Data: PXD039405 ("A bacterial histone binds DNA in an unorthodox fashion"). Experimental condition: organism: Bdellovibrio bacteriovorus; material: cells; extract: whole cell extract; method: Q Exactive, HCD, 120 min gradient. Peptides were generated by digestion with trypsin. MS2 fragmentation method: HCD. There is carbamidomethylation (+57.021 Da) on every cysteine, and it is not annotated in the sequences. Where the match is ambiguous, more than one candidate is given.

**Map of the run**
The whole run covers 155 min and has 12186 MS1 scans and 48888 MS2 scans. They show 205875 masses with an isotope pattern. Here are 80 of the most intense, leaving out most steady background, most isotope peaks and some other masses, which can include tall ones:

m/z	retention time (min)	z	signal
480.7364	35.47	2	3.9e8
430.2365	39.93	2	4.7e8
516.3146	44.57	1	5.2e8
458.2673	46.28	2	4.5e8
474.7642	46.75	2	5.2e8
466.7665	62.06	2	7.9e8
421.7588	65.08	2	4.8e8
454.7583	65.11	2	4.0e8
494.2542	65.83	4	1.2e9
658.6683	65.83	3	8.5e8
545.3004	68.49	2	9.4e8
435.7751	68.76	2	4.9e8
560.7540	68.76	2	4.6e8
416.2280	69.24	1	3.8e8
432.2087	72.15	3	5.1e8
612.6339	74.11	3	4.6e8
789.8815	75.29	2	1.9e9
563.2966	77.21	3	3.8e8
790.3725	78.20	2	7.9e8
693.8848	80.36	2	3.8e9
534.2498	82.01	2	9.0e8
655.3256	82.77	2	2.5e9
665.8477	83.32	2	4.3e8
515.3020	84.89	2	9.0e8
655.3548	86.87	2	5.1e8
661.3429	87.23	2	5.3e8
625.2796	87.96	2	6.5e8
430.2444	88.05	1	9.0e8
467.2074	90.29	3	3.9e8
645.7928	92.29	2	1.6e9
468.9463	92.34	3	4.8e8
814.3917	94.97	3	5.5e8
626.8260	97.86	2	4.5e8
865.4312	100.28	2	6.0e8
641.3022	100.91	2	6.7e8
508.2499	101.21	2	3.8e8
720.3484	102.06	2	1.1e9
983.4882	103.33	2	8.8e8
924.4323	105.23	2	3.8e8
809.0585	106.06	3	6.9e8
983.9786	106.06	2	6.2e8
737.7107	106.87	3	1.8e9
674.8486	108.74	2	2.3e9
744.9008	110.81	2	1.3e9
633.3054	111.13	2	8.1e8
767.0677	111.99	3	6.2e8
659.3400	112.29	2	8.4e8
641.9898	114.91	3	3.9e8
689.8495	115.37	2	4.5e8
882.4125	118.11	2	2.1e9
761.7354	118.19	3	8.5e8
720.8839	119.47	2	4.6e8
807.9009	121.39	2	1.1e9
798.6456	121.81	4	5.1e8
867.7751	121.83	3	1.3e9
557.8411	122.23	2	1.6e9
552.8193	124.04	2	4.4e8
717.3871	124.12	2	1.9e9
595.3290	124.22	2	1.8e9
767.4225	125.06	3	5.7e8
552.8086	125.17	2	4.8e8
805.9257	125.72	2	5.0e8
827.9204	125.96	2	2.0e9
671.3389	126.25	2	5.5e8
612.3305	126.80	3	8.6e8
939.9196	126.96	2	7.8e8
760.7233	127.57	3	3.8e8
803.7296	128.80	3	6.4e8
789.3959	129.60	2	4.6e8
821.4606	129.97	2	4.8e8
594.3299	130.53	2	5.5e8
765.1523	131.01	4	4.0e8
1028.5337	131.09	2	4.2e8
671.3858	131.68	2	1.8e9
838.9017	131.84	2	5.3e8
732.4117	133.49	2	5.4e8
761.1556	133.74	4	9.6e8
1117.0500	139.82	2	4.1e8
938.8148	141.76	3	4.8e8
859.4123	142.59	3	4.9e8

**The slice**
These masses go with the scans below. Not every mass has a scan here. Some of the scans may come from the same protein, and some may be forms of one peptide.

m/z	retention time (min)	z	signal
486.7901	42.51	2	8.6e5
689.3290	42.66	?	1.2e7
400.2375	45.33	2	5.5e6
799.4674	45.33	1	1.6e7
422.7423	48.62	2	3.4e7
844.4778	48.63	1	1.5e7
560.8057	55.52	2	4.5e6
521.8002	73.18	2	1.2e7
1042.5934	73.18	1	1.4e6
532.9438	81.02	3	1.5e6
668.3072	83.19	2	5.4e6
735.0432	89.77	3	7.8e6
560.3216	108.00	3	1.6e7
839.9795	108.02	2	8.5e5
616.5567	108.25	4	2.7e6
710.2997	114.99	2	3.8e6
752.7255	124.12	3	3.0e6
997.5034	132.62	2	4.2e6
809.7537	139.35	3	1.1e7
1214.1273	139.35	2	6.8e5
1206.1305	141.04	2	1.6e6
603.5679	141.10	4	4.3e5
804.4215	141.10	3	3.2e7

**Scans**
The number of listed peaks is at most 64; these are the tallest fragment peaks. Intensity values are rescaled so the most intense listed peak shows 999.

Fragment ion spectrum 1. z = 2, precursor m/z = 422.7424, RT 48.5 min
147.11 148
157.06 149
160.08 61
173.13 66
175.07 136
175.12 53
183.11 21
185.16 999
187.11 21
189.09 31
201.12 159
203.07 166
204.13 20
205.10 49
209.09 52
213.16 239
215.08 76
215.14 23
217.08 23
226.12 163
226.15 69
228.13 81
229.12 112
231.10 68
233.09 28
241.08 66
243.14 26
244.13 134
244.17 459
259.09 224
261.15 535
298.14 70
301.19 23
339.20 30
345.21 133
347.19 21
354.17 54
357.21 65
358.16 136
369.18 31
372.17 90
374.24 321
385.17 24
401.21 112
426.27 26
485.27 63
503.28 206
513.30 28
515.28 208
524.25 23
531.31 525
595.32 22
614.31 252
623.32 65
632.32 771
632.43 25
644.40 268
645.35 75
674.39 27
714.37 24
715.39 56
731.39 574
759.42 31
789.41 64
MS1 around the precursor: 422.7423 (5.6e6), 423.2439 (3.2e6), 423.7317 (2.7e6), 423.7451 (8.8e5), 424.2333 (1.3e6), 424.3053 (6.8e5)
Identified fragments:
147.11 y1
261.15 y2
374.24 y3
503.28 y4
632.32 y5
731.39 y6
213.16 b2
243.14 y2-H2O
244.13 y2-NH3
357.21 y3-NH3
485.27 y4-H2O
614.31 y5-H2O
714.37 y6-NH3
185.16 a2
201.12 VE-CO internal
228.13 LN internal
229.12 VE internal
231.10 EE-CO internal
241.08 EE-H2O internal
259.09 EE internal
354.17 EEL-H2O internal
358.16 VEE internal
372.17 EEL internal
ID: IVEELNK (99%)

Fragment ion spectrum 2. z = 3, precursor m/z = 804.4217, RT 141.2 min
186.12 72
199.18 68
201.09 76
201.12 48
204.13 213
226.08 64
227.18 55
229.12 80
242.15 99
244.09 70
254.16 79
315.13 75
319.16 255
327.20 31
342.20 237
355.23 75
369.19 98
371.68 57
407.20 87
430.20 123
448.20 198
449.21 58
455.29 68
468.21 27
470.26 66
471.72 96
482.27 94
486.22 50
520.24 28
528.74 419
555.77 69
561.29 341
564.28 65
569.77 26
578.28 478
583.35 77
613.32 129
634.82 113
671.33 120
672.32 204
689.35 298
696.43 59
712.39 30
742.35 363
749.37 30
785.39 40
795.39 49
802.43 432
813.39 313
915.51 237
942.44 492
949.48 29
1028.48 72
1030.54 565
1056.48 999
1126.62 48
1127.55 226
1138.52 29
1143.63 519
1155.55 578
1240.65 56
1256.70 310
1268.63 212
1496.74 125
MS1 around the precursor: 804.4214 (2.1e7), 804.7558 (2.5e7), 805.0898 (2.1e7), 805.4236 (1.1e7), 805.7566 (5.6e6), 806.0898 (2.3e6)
Identified fragments:
204.13 y2
319.16 y3
448.20 y4
561.29 y5
689.35 y6
802.43 y7
915.51 y8
1030.54 y9
1143.63 y10
1256.70 y11
254.16 b2
369.19 b3
482.27 b4
613.32 b5
742.35 b6
371.68 b6++
813.39 b7
407.20 b7++
942.44 b8
471.72 b8++
1056.48 b9
528.74 b9++
1155.55 b10
578.28 b10++
1268.63 b11
634.82 b11++
1496.74 b13
186.12 y2-H2O
430.20 y4-H2O
671.33 y6-H2O
672.32 y6-NH3
795.39 b7-H2O
1138.52 b10-NH3
785.39 a7
1028.48 a9
1127.55 a10
199.18 LL-CO internal
201.09 EA internal
201.12 DI-CO internal
226.08 EN-H2O internal
227.18 LL internal
229.12 DI internal
242.15 IQ internal
244.09 EN internal
315.13 AEN internal
327.20 NVL internal
342.20 LLD internal
355.23 LIQ internal
455.29 LLDL internal
470.26 DLIQ internal
486.22 QLED internal
ID: RPDIMEAENVLLDLIQLEDGK (99%)

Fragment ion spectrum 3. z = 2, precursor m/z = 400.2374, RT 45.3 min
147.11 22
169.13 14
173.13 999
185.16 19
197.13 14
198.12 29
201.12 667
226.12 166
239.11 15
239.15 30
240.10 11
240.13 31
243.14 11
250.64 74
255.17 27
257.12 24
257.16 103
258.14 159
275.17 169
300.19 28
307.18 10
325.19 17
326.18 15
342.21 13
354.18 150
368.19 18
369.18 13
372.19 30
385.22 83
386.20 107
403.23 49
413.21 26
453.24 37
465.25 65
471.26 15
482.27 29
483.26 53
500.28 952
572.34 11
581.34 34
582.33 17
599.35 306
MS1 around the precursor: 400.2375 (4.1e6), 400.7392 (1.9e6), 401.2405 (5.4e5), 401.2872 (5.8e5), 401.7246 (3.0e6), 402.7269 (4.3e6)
Identified fragments:
147.11 y1
275.17 y2
403.23 y3
500.28 y4
250.64 y4++
599.35 y5
201.12 b2
300.19 b3
257.16 y2-H2O
258.14 y2-NH3
385.22 y3-H2O
386.20 y3-NH3
482.27 y4-H2O
483.26 y4-NH3
173.13 a2
169.13 VP-CO internal
197.13 VP internal
198.12 PQ-CO internal
226.12 PQ internal
257.12 QQ internal
325.19 VPQ internal
354.18 PQQ internal
453.24 VPQQ internal
ID: SLVPQQK (99%)

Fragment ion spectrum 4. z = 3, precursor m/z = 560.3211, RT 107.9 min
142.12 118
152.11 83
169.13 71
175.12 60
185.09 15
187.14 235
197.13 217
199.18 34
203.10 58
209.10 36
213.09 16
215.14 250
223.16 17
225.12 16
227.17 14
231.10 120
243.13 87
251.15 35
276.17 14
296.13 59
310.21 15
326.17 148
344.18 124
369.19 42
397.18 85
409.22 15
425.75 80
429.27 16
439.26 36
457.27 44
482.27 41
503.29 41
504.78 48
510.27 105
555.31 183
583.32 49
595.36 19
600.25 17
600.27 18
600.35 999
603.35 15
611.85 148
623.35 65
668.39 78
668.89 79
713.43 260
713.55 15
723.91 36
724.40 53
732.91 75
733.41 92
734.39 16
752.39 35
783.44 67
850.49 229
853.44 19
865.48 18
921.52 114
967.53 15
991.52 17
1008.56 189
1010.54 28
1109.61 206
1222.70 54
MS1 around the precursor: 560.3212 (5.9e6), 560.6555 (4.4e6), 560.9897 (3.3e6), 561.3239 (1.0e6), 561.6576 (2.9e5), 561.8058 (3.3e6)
Identified fragments:
175.12 y1
276.17 y2
503.29 y4
600.35 y5
713.43 y6
850.49 y7
425.75 y7++
921.52 y8
1008.56 y9
504.78 y9++
1109.61 y10
555.31 y10++
1222.70 y11
611.85 y11++
668.39 y12++
732.91 y13++
783.44 y14++
215.14 b2
344.18 b3
457.27 b4
583.32 y5-NH3
991.52 y9-NH3
723.91 y13-H2O++
724.40 y13-NH3++
197.13 b2-H2O
326.17 b3-H2O
439.26 b4-H2O
187.14 a2
429.27 a4
199.18 LL-CO internal
203.10 TE-CO internal
209.10 AH internal
213.09 TE-H2O internal
223.16 HI-CO internal
225.12 EL-H2O internal
227.17 LL internal
231.10 TE internal
243.13 EL internal
251.15 HI internal
296.13 SAH internal
397.18 TSAH internal
409.22 SAHI internal
668.89 y12++ isotope
733.41 y13++ isotope
ID: LTELLTSAHIPNLTR (99%)

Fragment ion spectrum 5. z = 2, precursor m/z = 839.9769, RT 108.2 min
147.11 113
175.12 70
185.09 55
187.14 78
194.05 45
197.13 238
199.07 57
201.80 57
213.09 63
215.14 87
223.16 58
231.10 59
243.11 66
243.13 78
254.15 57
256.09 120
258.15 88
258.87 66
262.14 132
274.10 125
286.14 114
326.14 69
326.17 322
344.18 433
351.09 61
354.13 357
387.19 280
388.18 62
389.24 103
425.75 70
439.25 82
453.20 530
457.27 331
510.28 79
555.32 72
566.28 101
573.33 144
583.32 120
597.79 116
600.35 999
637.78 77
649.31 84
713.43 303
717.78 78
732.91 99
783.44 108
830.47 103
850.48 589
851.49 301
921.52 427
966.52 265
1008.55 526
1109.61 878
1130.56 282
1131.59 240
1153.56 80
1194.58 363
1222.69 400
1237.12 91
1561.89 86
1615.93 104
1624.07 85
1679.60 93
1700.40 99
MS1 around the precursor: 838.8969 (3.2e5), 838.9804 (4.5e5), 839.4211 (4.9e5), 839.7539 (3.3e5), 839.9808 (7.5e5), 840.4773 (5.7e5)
The same neutral mass as scan 4, at another charge and at about the same time. Shared peaks include that scan's y7, y7++, y8, y9, y10, y11, y13++ and y14++.
Identified fragments:
175.12 y1
389.24 y3
600.35 y5
713.43 y6
850.48 y7
425.75 y7++
921.52 y8
1008.55 y9
1109.61 y10
1222.69 y11
732.91 y13++
783.44 y14++
215.14 b2
344.18 b3
457.27 b4
966.52 b9
583.32 y5-NH3
197.13 b2-H2O
326.17 b3-H2O
439.25 b4-H2O
187.14 a2
213.09 TE-H2O internal
231.10 TE internal
243.13 EL internal
ID: LTELLTSAHIPNLTR (99%)

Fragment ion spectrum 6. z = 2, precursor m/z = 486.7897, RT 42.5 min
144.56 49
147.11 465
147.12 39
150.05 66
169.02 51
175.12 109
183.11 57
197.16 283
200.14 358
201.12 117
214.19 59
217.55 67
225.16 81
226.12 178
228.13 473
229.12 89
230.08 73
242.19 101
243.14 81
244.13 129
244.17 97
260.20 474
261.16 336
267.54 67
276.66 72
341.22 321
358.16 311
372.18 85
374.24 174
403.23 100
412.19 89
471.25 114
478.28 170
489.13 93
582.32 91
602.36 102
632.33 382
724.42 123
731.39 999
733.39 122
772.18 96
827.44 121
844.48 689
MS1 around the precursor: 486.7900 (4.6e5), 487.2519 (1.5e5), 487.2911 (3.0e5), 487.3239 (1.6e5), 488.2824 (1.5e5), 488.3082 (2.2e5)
Against scan 1, this peptide measures about 128.09 Da heavier. Shared peaks include that scan's y1, y2, y3, y5 and y6.
Identified fragments:
147.11 y1
261.16 y2
374.24 y3
632.33 y5
731.39 y6
844.48 y7
242.19 b2
244.13 y2-NH3
243.14 y4-H2O++
225.16 b2-NH3
214.19 a2
478.28 precursor-NH3++
200.14 LN-CO internal
201.12 VE-CO internal
228.13 LN internal
229.12 VE internal
358.16 VEE internal
372.18 EEL internal
471.25 IVEE internal
ID: KIVEELNK (99%)

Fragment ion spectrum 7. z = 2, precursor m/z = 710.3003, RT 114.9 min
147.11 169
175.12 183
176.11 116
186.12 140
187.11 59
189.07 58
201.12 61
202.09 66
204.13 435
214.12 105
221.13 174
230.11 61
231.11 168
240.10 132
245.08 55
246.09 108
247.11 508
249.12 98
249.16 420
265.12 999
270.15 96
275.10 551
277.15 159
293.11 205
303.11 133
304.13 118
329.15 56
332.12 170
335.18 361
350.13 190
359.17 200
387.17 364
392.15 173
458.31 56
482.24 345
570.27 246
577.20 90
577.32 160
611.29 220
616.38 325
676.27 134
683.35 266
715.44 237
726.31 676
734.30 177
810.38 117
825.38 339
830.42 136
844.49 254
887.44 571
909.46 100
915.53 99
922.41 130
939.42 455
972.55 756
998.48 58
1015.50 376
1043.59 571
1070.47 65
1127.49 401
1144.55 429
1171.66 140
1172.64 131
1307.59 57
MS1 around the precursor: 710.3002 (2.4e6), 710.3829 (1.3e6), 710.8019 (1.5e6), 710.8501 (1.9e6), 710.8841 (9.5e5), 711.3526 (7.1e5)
Identified fragments:
147.11 y1
204.13 y2
335.18 y3
482.24 y4
611.29 y5
726.31 y6
825.38 y7
939.42 y8
1070.47 y9
1127.49 y10
293.11 b2
350.13 b3
186.12 y2-H2O
187.11 y2-NH3
922.41 y8-NH3
275.10 b2-H2O
332.12 b3-H2O
577.20 b5-H2O
676.27 b6-H2O
265.12 a2
303.11 GMN internal
329.15 NVD internal
392.15 DEF internal
ID: EYGMNVDEFMGK (99%)
Likely co-fragmented peptide: FTQAGAEVSALLGR, charge 2, m/z 710.38; its peaks: y1 175.12, b2 249.12, y4 458.31, y6 616.38, y7 715.44, y8 844.49, y9 915.53, y10 972.55, y11 1043.59

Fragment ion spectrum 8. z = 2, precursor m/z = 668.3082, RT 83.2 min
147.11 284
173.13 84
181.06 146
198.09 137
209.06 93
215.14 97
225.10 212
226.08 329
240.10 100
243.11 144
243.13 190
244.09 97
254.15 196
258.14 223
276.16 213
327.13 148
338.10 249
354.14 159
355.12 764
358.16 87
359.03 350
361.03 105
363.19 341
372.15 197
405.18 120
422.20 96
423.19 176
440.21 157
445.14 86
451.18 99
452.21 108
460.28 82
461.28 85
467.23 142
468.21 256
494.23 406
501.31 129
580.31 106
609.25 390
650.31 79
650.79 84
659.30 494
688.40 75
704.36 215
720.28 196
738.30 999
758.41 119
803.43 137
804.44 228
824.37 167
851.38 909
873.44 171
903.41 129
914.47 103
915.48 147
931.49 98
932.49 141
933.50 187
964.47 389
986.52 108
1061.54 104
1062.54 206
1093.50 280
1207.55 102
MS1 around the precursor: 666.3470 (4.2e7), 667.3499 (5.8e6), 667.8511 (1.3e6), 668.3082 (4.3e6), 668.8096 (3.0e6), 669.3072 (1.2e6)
Identified fragments:
147.11 y1
276.16 y2
363.19 y3
494.23 y4
609.25 y5
738.30 y6
851.38 y7
964.47 y8
1093.50 y9
1207.55 y10
243.11 b2
372.15 b3
258.14 y2-H2O
720.28 y6-H2O
225.10 b2-H2O
226.08 b2-NH3
354.14 b3-H2O
355.12 b3-NH3
467.23 b4-H2O
468.21 b4-NH3
580.31 b5-H2O
824.37 b7-H2O
659.30 precursor-H2O++
215.14 EL-CO internal
243.13 EL internal
244.09 NE internal
358.16 IED internal
ID: QNELIEDMSEK (99%)
Likely co-fragmented peptide: GAHHSDIGQILDQEGVAVR, charge 3, m/z 668.01; its peaks: y5 501.31, y7 758.41, y8 873.44, b9 903.41

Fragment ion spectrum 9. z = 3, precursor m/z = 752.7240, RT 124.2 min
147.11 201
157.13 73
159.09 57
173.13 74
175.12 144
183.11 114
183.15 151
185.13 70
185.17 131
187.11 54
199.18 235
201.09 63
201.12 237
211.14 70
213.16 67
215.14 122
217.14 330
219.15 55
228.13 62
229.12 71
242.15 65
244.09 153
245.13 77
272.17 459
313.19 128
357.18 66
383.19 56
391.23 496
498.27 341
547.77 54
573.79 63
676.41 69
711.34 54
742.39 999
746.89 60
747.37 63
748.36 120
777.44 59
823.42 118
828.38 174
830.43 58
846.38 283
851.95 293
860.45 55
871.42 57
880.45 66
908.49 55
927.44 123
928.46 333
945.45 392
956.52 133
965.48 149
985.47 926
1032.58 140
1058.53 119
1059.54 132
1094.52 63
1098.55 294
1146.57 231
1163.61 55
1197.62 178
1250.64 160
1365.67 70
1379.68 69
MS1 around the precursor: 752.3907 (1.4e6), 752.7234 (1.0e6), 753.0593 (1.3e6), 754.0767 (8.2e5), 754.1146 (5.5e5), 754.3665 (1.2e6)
Identified fragments:
175.12 y1
272.17 y2
498.27 y4
742.39 y6
871.42 y7
928.46 y8
985.47 y9
1098.55 y10
1197.62 y11
201.12 b2
846.38 b8
945.45 b9
1058.53 b10
183.11 b2-H2O
828.38 b8-H2O
927.44 b9-H2O
173.13 a2
185.17 VI-CO internal
213.16 VI internal
217.14 PF-CO internal
228.13 QV internal
244.09 GGE internal
245.13 PF internal
357.18 LGGE internal
1059.54 b10 isotope
ID: VTATEDTQVIVLGGEPFPEPR selected as M+1 (99%)

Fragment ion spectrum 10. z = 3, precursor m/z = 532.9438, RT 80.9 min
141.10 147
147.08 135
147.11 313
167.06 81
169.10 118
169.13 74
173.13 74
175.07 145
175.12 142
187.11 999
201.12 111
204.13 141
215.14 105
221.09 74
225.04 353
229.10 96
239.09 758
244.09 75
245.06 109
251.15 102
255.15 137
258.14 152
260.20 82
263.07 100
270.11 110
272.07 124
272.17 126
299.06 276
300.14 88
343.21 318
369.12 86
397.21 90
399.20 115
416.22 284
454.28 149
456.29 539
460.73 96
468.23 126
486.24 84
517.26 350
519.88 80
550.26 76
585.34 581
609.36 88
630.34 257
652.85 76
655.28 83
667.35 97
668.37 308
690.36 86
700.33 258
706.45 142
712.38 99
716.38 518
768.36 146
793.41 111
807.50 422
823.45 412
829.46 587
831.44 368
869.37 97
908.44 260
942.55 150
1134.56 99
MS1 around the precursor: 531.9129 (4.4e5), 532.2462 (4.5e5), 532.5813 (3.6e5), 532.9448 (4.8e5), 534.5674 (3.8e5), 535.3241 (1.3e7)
Identified fragments:
175.12 y1
272.17 y2
343.21 y3
456.29 y4
585.34 y5
716.38 y6
829.46 y7
942.55 y8
175.07 b2
655.28 b6
768.36 b7
255.15 y2-NH3
652.85 y11-NH3++
147.08 a2
ID: SSTQNHILMEIAPR (99%)

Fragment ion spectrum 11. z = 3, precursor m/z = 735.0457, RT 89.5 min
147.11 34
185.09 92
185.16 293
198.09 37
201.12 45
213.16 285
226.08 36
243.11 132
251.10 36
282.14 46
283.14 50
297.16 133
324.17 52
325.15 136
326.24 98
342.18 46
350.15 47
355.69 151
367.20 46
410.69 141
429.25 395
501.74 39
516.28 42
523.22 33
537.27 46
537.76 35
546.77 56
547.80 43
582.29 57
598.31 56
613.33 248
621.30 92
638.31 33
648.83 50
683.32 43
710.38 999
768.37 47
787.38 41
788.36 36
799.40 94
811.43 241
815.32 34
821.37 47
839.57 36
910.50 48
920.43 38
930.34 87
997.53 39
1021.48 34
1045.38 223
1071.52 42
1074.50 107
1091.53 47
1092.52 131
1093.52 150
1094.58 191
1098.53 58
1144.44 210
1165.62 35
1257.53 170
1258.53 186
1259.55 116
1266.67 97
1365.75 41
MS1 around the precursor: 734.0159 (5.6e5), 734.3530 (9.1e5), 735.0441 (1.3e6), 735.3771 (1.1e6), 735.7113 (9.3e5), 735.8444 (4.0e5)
Identified fragments:
147.11 y1
429.25 y4
516.28 y5
613.33 y6
710.38 y7
355.69 y7++
811.43 y8
910.50 y9
997.53 y10
1094.58 y11
547.80 y11++
1165.62 y12
1266.67 y13
243.11 b2
342.18 b3
226.08 b2-NH3
324.17 b3-H2O
325.15 b3-NH3
683.32 b6-H2O
410.69 b7-H2O++
920.43 b8-NH3
1021.48 b9-NH3
1091.53 b10-H2O
1092.52 b10-NH3
638.31 b12-H2O++
787.38 b15-NH3++
185.09 PS internal
201.12 VT internal
282.14 PPS internal
283.14 PGQ internal
350.15 PDH internal
621.30 PDHVTA internal
1093.52 b10-NH3 isotope
ID: QNVFPDHVTAPSVTPPSPGQK (99%)

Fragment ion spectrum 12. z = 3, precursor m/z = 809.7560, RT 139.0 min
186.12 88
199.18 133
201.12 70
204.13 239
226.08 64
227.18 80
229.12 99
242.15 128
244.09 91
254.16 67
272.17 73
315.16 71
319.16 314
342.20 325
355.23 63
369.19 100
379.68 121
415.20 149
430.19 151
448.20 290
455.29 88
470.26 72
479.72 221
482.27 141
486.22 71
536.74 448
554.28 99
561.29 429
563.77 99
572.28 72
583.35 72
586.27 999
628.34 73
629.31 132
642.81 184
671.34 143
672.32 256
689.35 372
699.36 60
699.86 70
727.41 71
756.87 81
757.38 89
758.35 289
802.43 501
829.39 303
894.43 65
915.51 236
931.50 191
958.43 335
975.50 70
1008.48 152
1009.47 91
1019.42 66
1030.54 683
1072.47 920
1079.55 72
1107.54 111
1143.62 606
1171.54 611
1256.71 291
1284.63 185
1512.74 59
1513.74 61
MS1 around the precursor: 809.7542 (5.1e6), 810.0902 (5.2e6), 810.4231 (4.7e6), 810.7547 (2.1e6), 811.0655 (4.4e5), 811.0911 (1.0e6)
Against scan 2, the neutral mass is about 16.00 Da heavier. The peaks in common include that scan's y4, y5, y6, y7, y8, y9, y10 and y11. Moved by the same mass, divided by the ion's charge: that scan's b5 to 629.31, b6 to 758.35, b6++ to 379.68, b7 to 829.39, b7++ to 415.20.
Identified fragments:
204.13 y2
319.16 y3
448.20 y4
561.29 y5
689.35 y6
802.43 y7
915.51 y8
1030.54 y9
1143.62 y10
1256.71 y11
254.16 b2
369.19 b3
482.27 b4
629.31 b5
315.16 b5++
758.35 b6
379.68 b6++
829.39 b7
415.20 b7++
958.43 b8
479.72 b8++
1072.47 b9
536.74 b9++
1171.54 b10
586.27 b10++
1284.63 b11
642.81 b11++
699.36 b12++
1512.74 b13
756.87 b13++
186.12 y2-H2O
430.19 y4-H2O
671.34 y6-H2O
672.32 y6-NH3
894.43 b8-CH4SO
1008.48 b9-CH4SO
1107.54 b10-CH4SO
199.18 LL-CO internal
201.12 DI-CO internal
226.08 EN-H2O internal
227.18 LL internal
229.12 DI internal
242.15 IQ internal
244.09 EN internal
342.20 LLD internal
355.23 LIQ internal
455.29 LLDL internal
470.26 DLIQ internal
486.22 QLED internal
699.86 b12++ isotope
1513.74 b13 isotope
ID: RPDIM(+15.99)EAENVLLDLIQLEDGK (99%)

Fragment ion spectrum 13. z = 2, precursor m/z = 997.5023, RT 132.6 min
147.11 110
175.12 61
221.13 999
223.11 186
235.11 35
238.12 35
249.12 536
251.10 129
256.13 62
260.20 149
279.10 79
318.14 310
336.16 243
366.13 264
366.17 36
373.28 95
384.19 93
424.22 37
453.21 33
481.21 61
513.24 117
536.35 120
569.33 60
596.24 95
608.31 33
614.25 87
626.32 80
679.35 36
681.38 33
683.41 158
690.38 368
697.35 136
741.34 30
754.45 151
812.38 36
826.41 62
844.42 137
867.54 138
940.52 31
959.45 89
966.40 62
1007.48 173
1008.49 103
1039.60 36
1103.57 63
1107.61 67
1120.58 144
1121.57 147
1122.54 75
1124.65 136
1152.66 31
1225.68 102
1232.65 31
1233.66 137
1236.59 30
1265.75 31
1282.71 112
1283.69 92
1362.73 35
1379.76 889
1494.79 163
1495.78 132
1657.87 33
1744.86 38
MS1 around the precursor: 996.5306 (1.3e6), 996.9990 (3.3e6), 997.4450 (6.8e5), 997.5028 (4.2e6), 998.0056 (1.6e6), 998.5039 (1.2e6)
Identified fragments:
147.11 y1
260.20 y2
373.28 y3
536.35 y4
683.41 y5
754.45 y6
867.54 y7
1124.65 y9
1225.68 y10
1282.71 y11
1379.76 y12
690.38 y12++
1494.79 y13
1657.87 y14
1744.86 y15
249.12 b2
336.16 b3
614.25 b5
1107.61 y9-NH3
1362.73 y12-NH3
681.38 y12-H2O++
318.14 b3-H2O
481.21 b4-H2O
596.24 b5-H2O
221.13 a2
223.11 SY-CO internal
235.11 FS internal
238.12 PGT-H2O internal
251.10 SY internal
256.13 PGT internal
279.10 YD internal
366.13 SYD internal
384.19 PGTQ internal
424.22 FYI internal
626.32 PGTQEL internal
ID: TFSYDPGTQELAFYIIK selected as M+1 (99%)

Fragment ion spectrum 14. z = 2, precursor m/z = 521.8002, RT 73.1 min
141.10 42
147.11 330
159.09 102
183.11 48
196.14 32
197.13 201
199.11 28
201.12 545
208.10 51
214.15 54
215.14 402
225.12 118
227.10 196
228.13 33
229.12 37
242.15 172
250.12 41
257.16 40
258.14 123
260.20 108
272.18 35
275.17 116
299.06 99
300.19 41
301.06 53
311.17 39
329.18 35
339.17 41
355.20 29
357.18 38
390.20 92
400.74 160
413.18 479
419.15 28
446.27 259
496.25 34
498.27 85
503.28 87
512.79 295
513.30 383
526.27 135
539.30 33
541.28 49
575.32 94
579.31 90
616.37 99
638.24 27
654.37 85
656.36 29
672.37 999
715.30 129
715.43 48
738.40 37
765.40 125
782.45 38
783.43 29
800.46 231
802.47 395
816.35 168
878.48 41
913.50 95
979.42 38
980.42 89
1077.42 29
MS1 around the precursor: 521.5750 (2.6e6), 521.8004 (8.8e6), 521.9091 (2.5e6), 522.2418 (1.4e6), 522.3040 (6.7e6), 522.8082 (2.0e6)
Identified fragments:
147.11 y1
260.20 y2
446.27 y3
575.32 y4
672.37 y5
800.46 y6
400.74 y6++
654.37 y5-H2O
782.45 y6-H2O
225.12 b2-H2O
579.31 b5-H2O
765.40 b6-H2O
878.48 b7-H2O
215.14 a2
512.79 precursor-H2O++
199.11 PE-CO internal
227.10 PE internal
355.20 KPE internal
413.18 PEW internal
526.27 PEWL internal
541.28 KPEW internal
159.09 imm W
ID: EIKPEWLK (99%)
Likely co-fragmented peptide: IQSVLLDQK, charge 2, m/z 522.31; its peaks: b2 242.15, y2 275.17, b3 329.18, y3 390.20, y4 503.28, y5 616.37, y7 802.47

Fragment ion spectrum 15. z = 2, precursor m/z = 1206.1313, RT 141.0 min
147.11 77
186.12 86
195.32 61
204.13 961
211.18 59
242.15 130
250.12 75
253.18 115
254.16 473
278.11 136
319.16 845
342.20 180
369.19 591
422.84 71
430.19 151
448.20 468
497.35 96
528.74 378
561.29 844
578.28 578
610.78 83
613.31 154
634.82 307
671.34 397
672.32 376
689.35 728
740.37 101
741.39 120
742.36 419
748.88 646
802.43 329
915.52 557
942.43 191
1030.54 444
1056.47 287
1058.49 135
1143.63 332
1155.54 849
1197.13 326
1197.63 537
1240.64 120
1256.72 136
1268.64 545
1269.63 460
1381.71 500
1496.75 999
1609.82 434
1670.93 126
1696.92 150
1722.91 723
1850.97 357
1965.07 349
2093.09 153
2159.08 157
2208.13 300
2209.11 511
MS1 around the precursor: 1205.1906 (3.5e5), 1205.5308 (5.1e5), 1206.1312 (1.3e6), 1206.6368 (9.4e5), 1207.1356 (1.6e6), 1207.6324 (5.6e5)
Same neutral mass as scan 2, at another charge and at about the same time. Shared peaks include scan 2's y4, y5, y6, y7, y8, y9, y10 and y11.
Identified fragments:
147.11 y1
204.13 y2
319.16 y3
448.20 y4
561.29 y5
689.35 y6
802.43 y7
915.52 y8
1030.54 y9
1143.63 y10
1256.72 y11
254.16 b2
369.19 b3
613.31 b5
742.36 b6
942.43 b8
1056.47 b9
1155.54 b10
578.28 b10++
1268.64 b11
634.82 b11++
1381.71 b12
1496.75 b13
748.88 b13++
1609.82 b14
1722.91 b15
1850.97 b16
2093.09 b18
2208.13 b19
186.12 y2-H2O
430.19 y4-H2O
671.34 y6-H2O
672.32 y6-NH3
740.37 b13-NH3++
1240.64 a11
1197.13 precursor-H2O++
1197.63 precursor-NH3++
242.15 IQ internal
342.20 LLD internal
ID: RPDIMEAENVLLDLIQLEDGK (99%)

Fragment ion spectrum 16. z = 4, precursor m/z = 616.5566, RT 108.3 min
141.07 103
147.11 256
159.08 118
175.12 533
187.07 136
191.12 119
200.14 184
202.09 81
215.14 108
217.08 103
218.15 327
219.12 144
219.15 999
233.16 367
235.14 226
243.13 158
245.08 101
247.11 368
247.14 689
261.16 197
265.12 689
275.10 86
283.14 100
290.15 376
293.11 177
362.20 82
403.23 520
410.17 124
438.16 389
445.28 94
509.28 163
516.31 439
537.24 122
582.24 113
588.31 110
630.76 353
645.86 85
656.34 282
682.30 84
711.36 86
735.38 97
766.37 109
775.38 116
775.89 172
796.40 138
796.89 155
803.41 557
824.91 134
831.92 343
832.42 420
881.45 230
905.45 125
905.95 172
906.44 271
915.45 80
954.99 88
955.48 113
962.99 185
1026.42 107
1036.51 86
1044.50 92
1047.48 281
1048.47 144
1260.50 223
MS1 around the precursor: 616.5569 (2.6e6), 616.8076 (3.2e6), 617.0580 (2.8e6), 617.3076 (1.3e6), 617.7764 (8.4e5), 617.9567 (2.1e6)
Identified fragments: -
ID: unidentified

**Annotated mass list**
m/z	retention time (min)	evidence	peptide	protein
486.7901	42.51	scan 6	KIVEELNK	prc
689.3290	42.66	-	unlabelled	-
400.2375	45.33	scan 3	SLVPQQK	prc
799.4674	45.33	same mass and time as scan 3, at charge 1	SLVPQQK	prc
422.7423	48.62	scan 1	IVEELNK	prc
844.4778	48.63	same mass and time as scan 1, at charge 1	IVEELNK	prc
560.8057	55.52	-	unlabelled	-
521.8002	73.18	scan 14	EIKPEWLK	prc
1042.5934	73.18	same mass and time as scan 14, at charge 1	EIKPEWLK	prc
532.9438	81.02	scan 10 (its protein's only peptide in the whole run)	SSTQNHILMEIAPR	Putative pirin-related protein (Q6MNL6) (rests on one peptide)
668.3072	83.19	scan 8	QNELIEDMSEK	Adventurous gliding motility protein R (A0A1Z3N9N5)
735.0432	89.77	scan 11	QNVFPDHVTAPSVTPPSPGQK	Adventurous gliding motility protein R (A0A1Z3N9N5)
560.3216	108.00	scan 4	LTELLTSAHIPNLTR	Adventurous gliding motility protein R (A0A1Z3N9N5)
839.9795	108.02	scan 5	LTELLTSAHIPNLTR	Adventurous gliding motility protein R (A0A1Z3N9N5)
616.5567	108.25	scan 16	unlabelled	-
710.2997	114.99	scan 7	EYGMNVDEFMGK	Adventurous gliding motility protein R (A0A1Z3N9N5)
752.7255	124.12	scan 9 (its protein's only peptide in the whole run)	VTATEDTQVIVLGGEPFPEPR selected as M+1	Putative pirin-related protein (Q6MNL6) (rests on one peptide)
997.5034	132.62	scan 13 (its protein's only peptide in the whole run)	TFSYDPGTQELAFYIIK selected as M+1	Putative pirin-related protein (Q6MNL6) (rests on one peptide)
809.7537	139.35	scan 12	RPDIM(+15.99)EAENVLLDLIQLEDGK	prc
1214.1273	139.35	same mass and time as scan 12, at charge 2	RPDIM(+15.99)EAENVLLDLIQLEDGK	prc
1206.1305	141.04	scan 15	RPDIMEAENVLLDLIQLEDGK	prc
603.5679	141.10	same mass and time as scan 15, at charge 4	RPDIMEAENVLLDLIQLEDGK	prc
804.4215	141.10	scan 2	RPDIMEAENVLLDLIQLEDGK	prc

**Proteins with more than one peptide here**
- Scans 1, 2, 3, 6, 12, 14 and 15: 5 peptides of Tail-specific protease (prc, Q6MP94). These scans cover residues 567-574, 592-599 and 641-668 of its 673 residues.
- Scans 4, 5, 7, 8 and 11: 4 peptides of Adventurous gliding motility protein R (B9G79_11415, A0A1Z3N9N5). These scans cover residues 39-50, 185-195 and 199-234 of its 236 residues.
- Scans 9, 10 and 13: 3 peptides of Putative pirin-related protein (Bd1232, Q6MNL6). These scans cover residues 2-15, 190-206 and 232-252 of its 298 residues.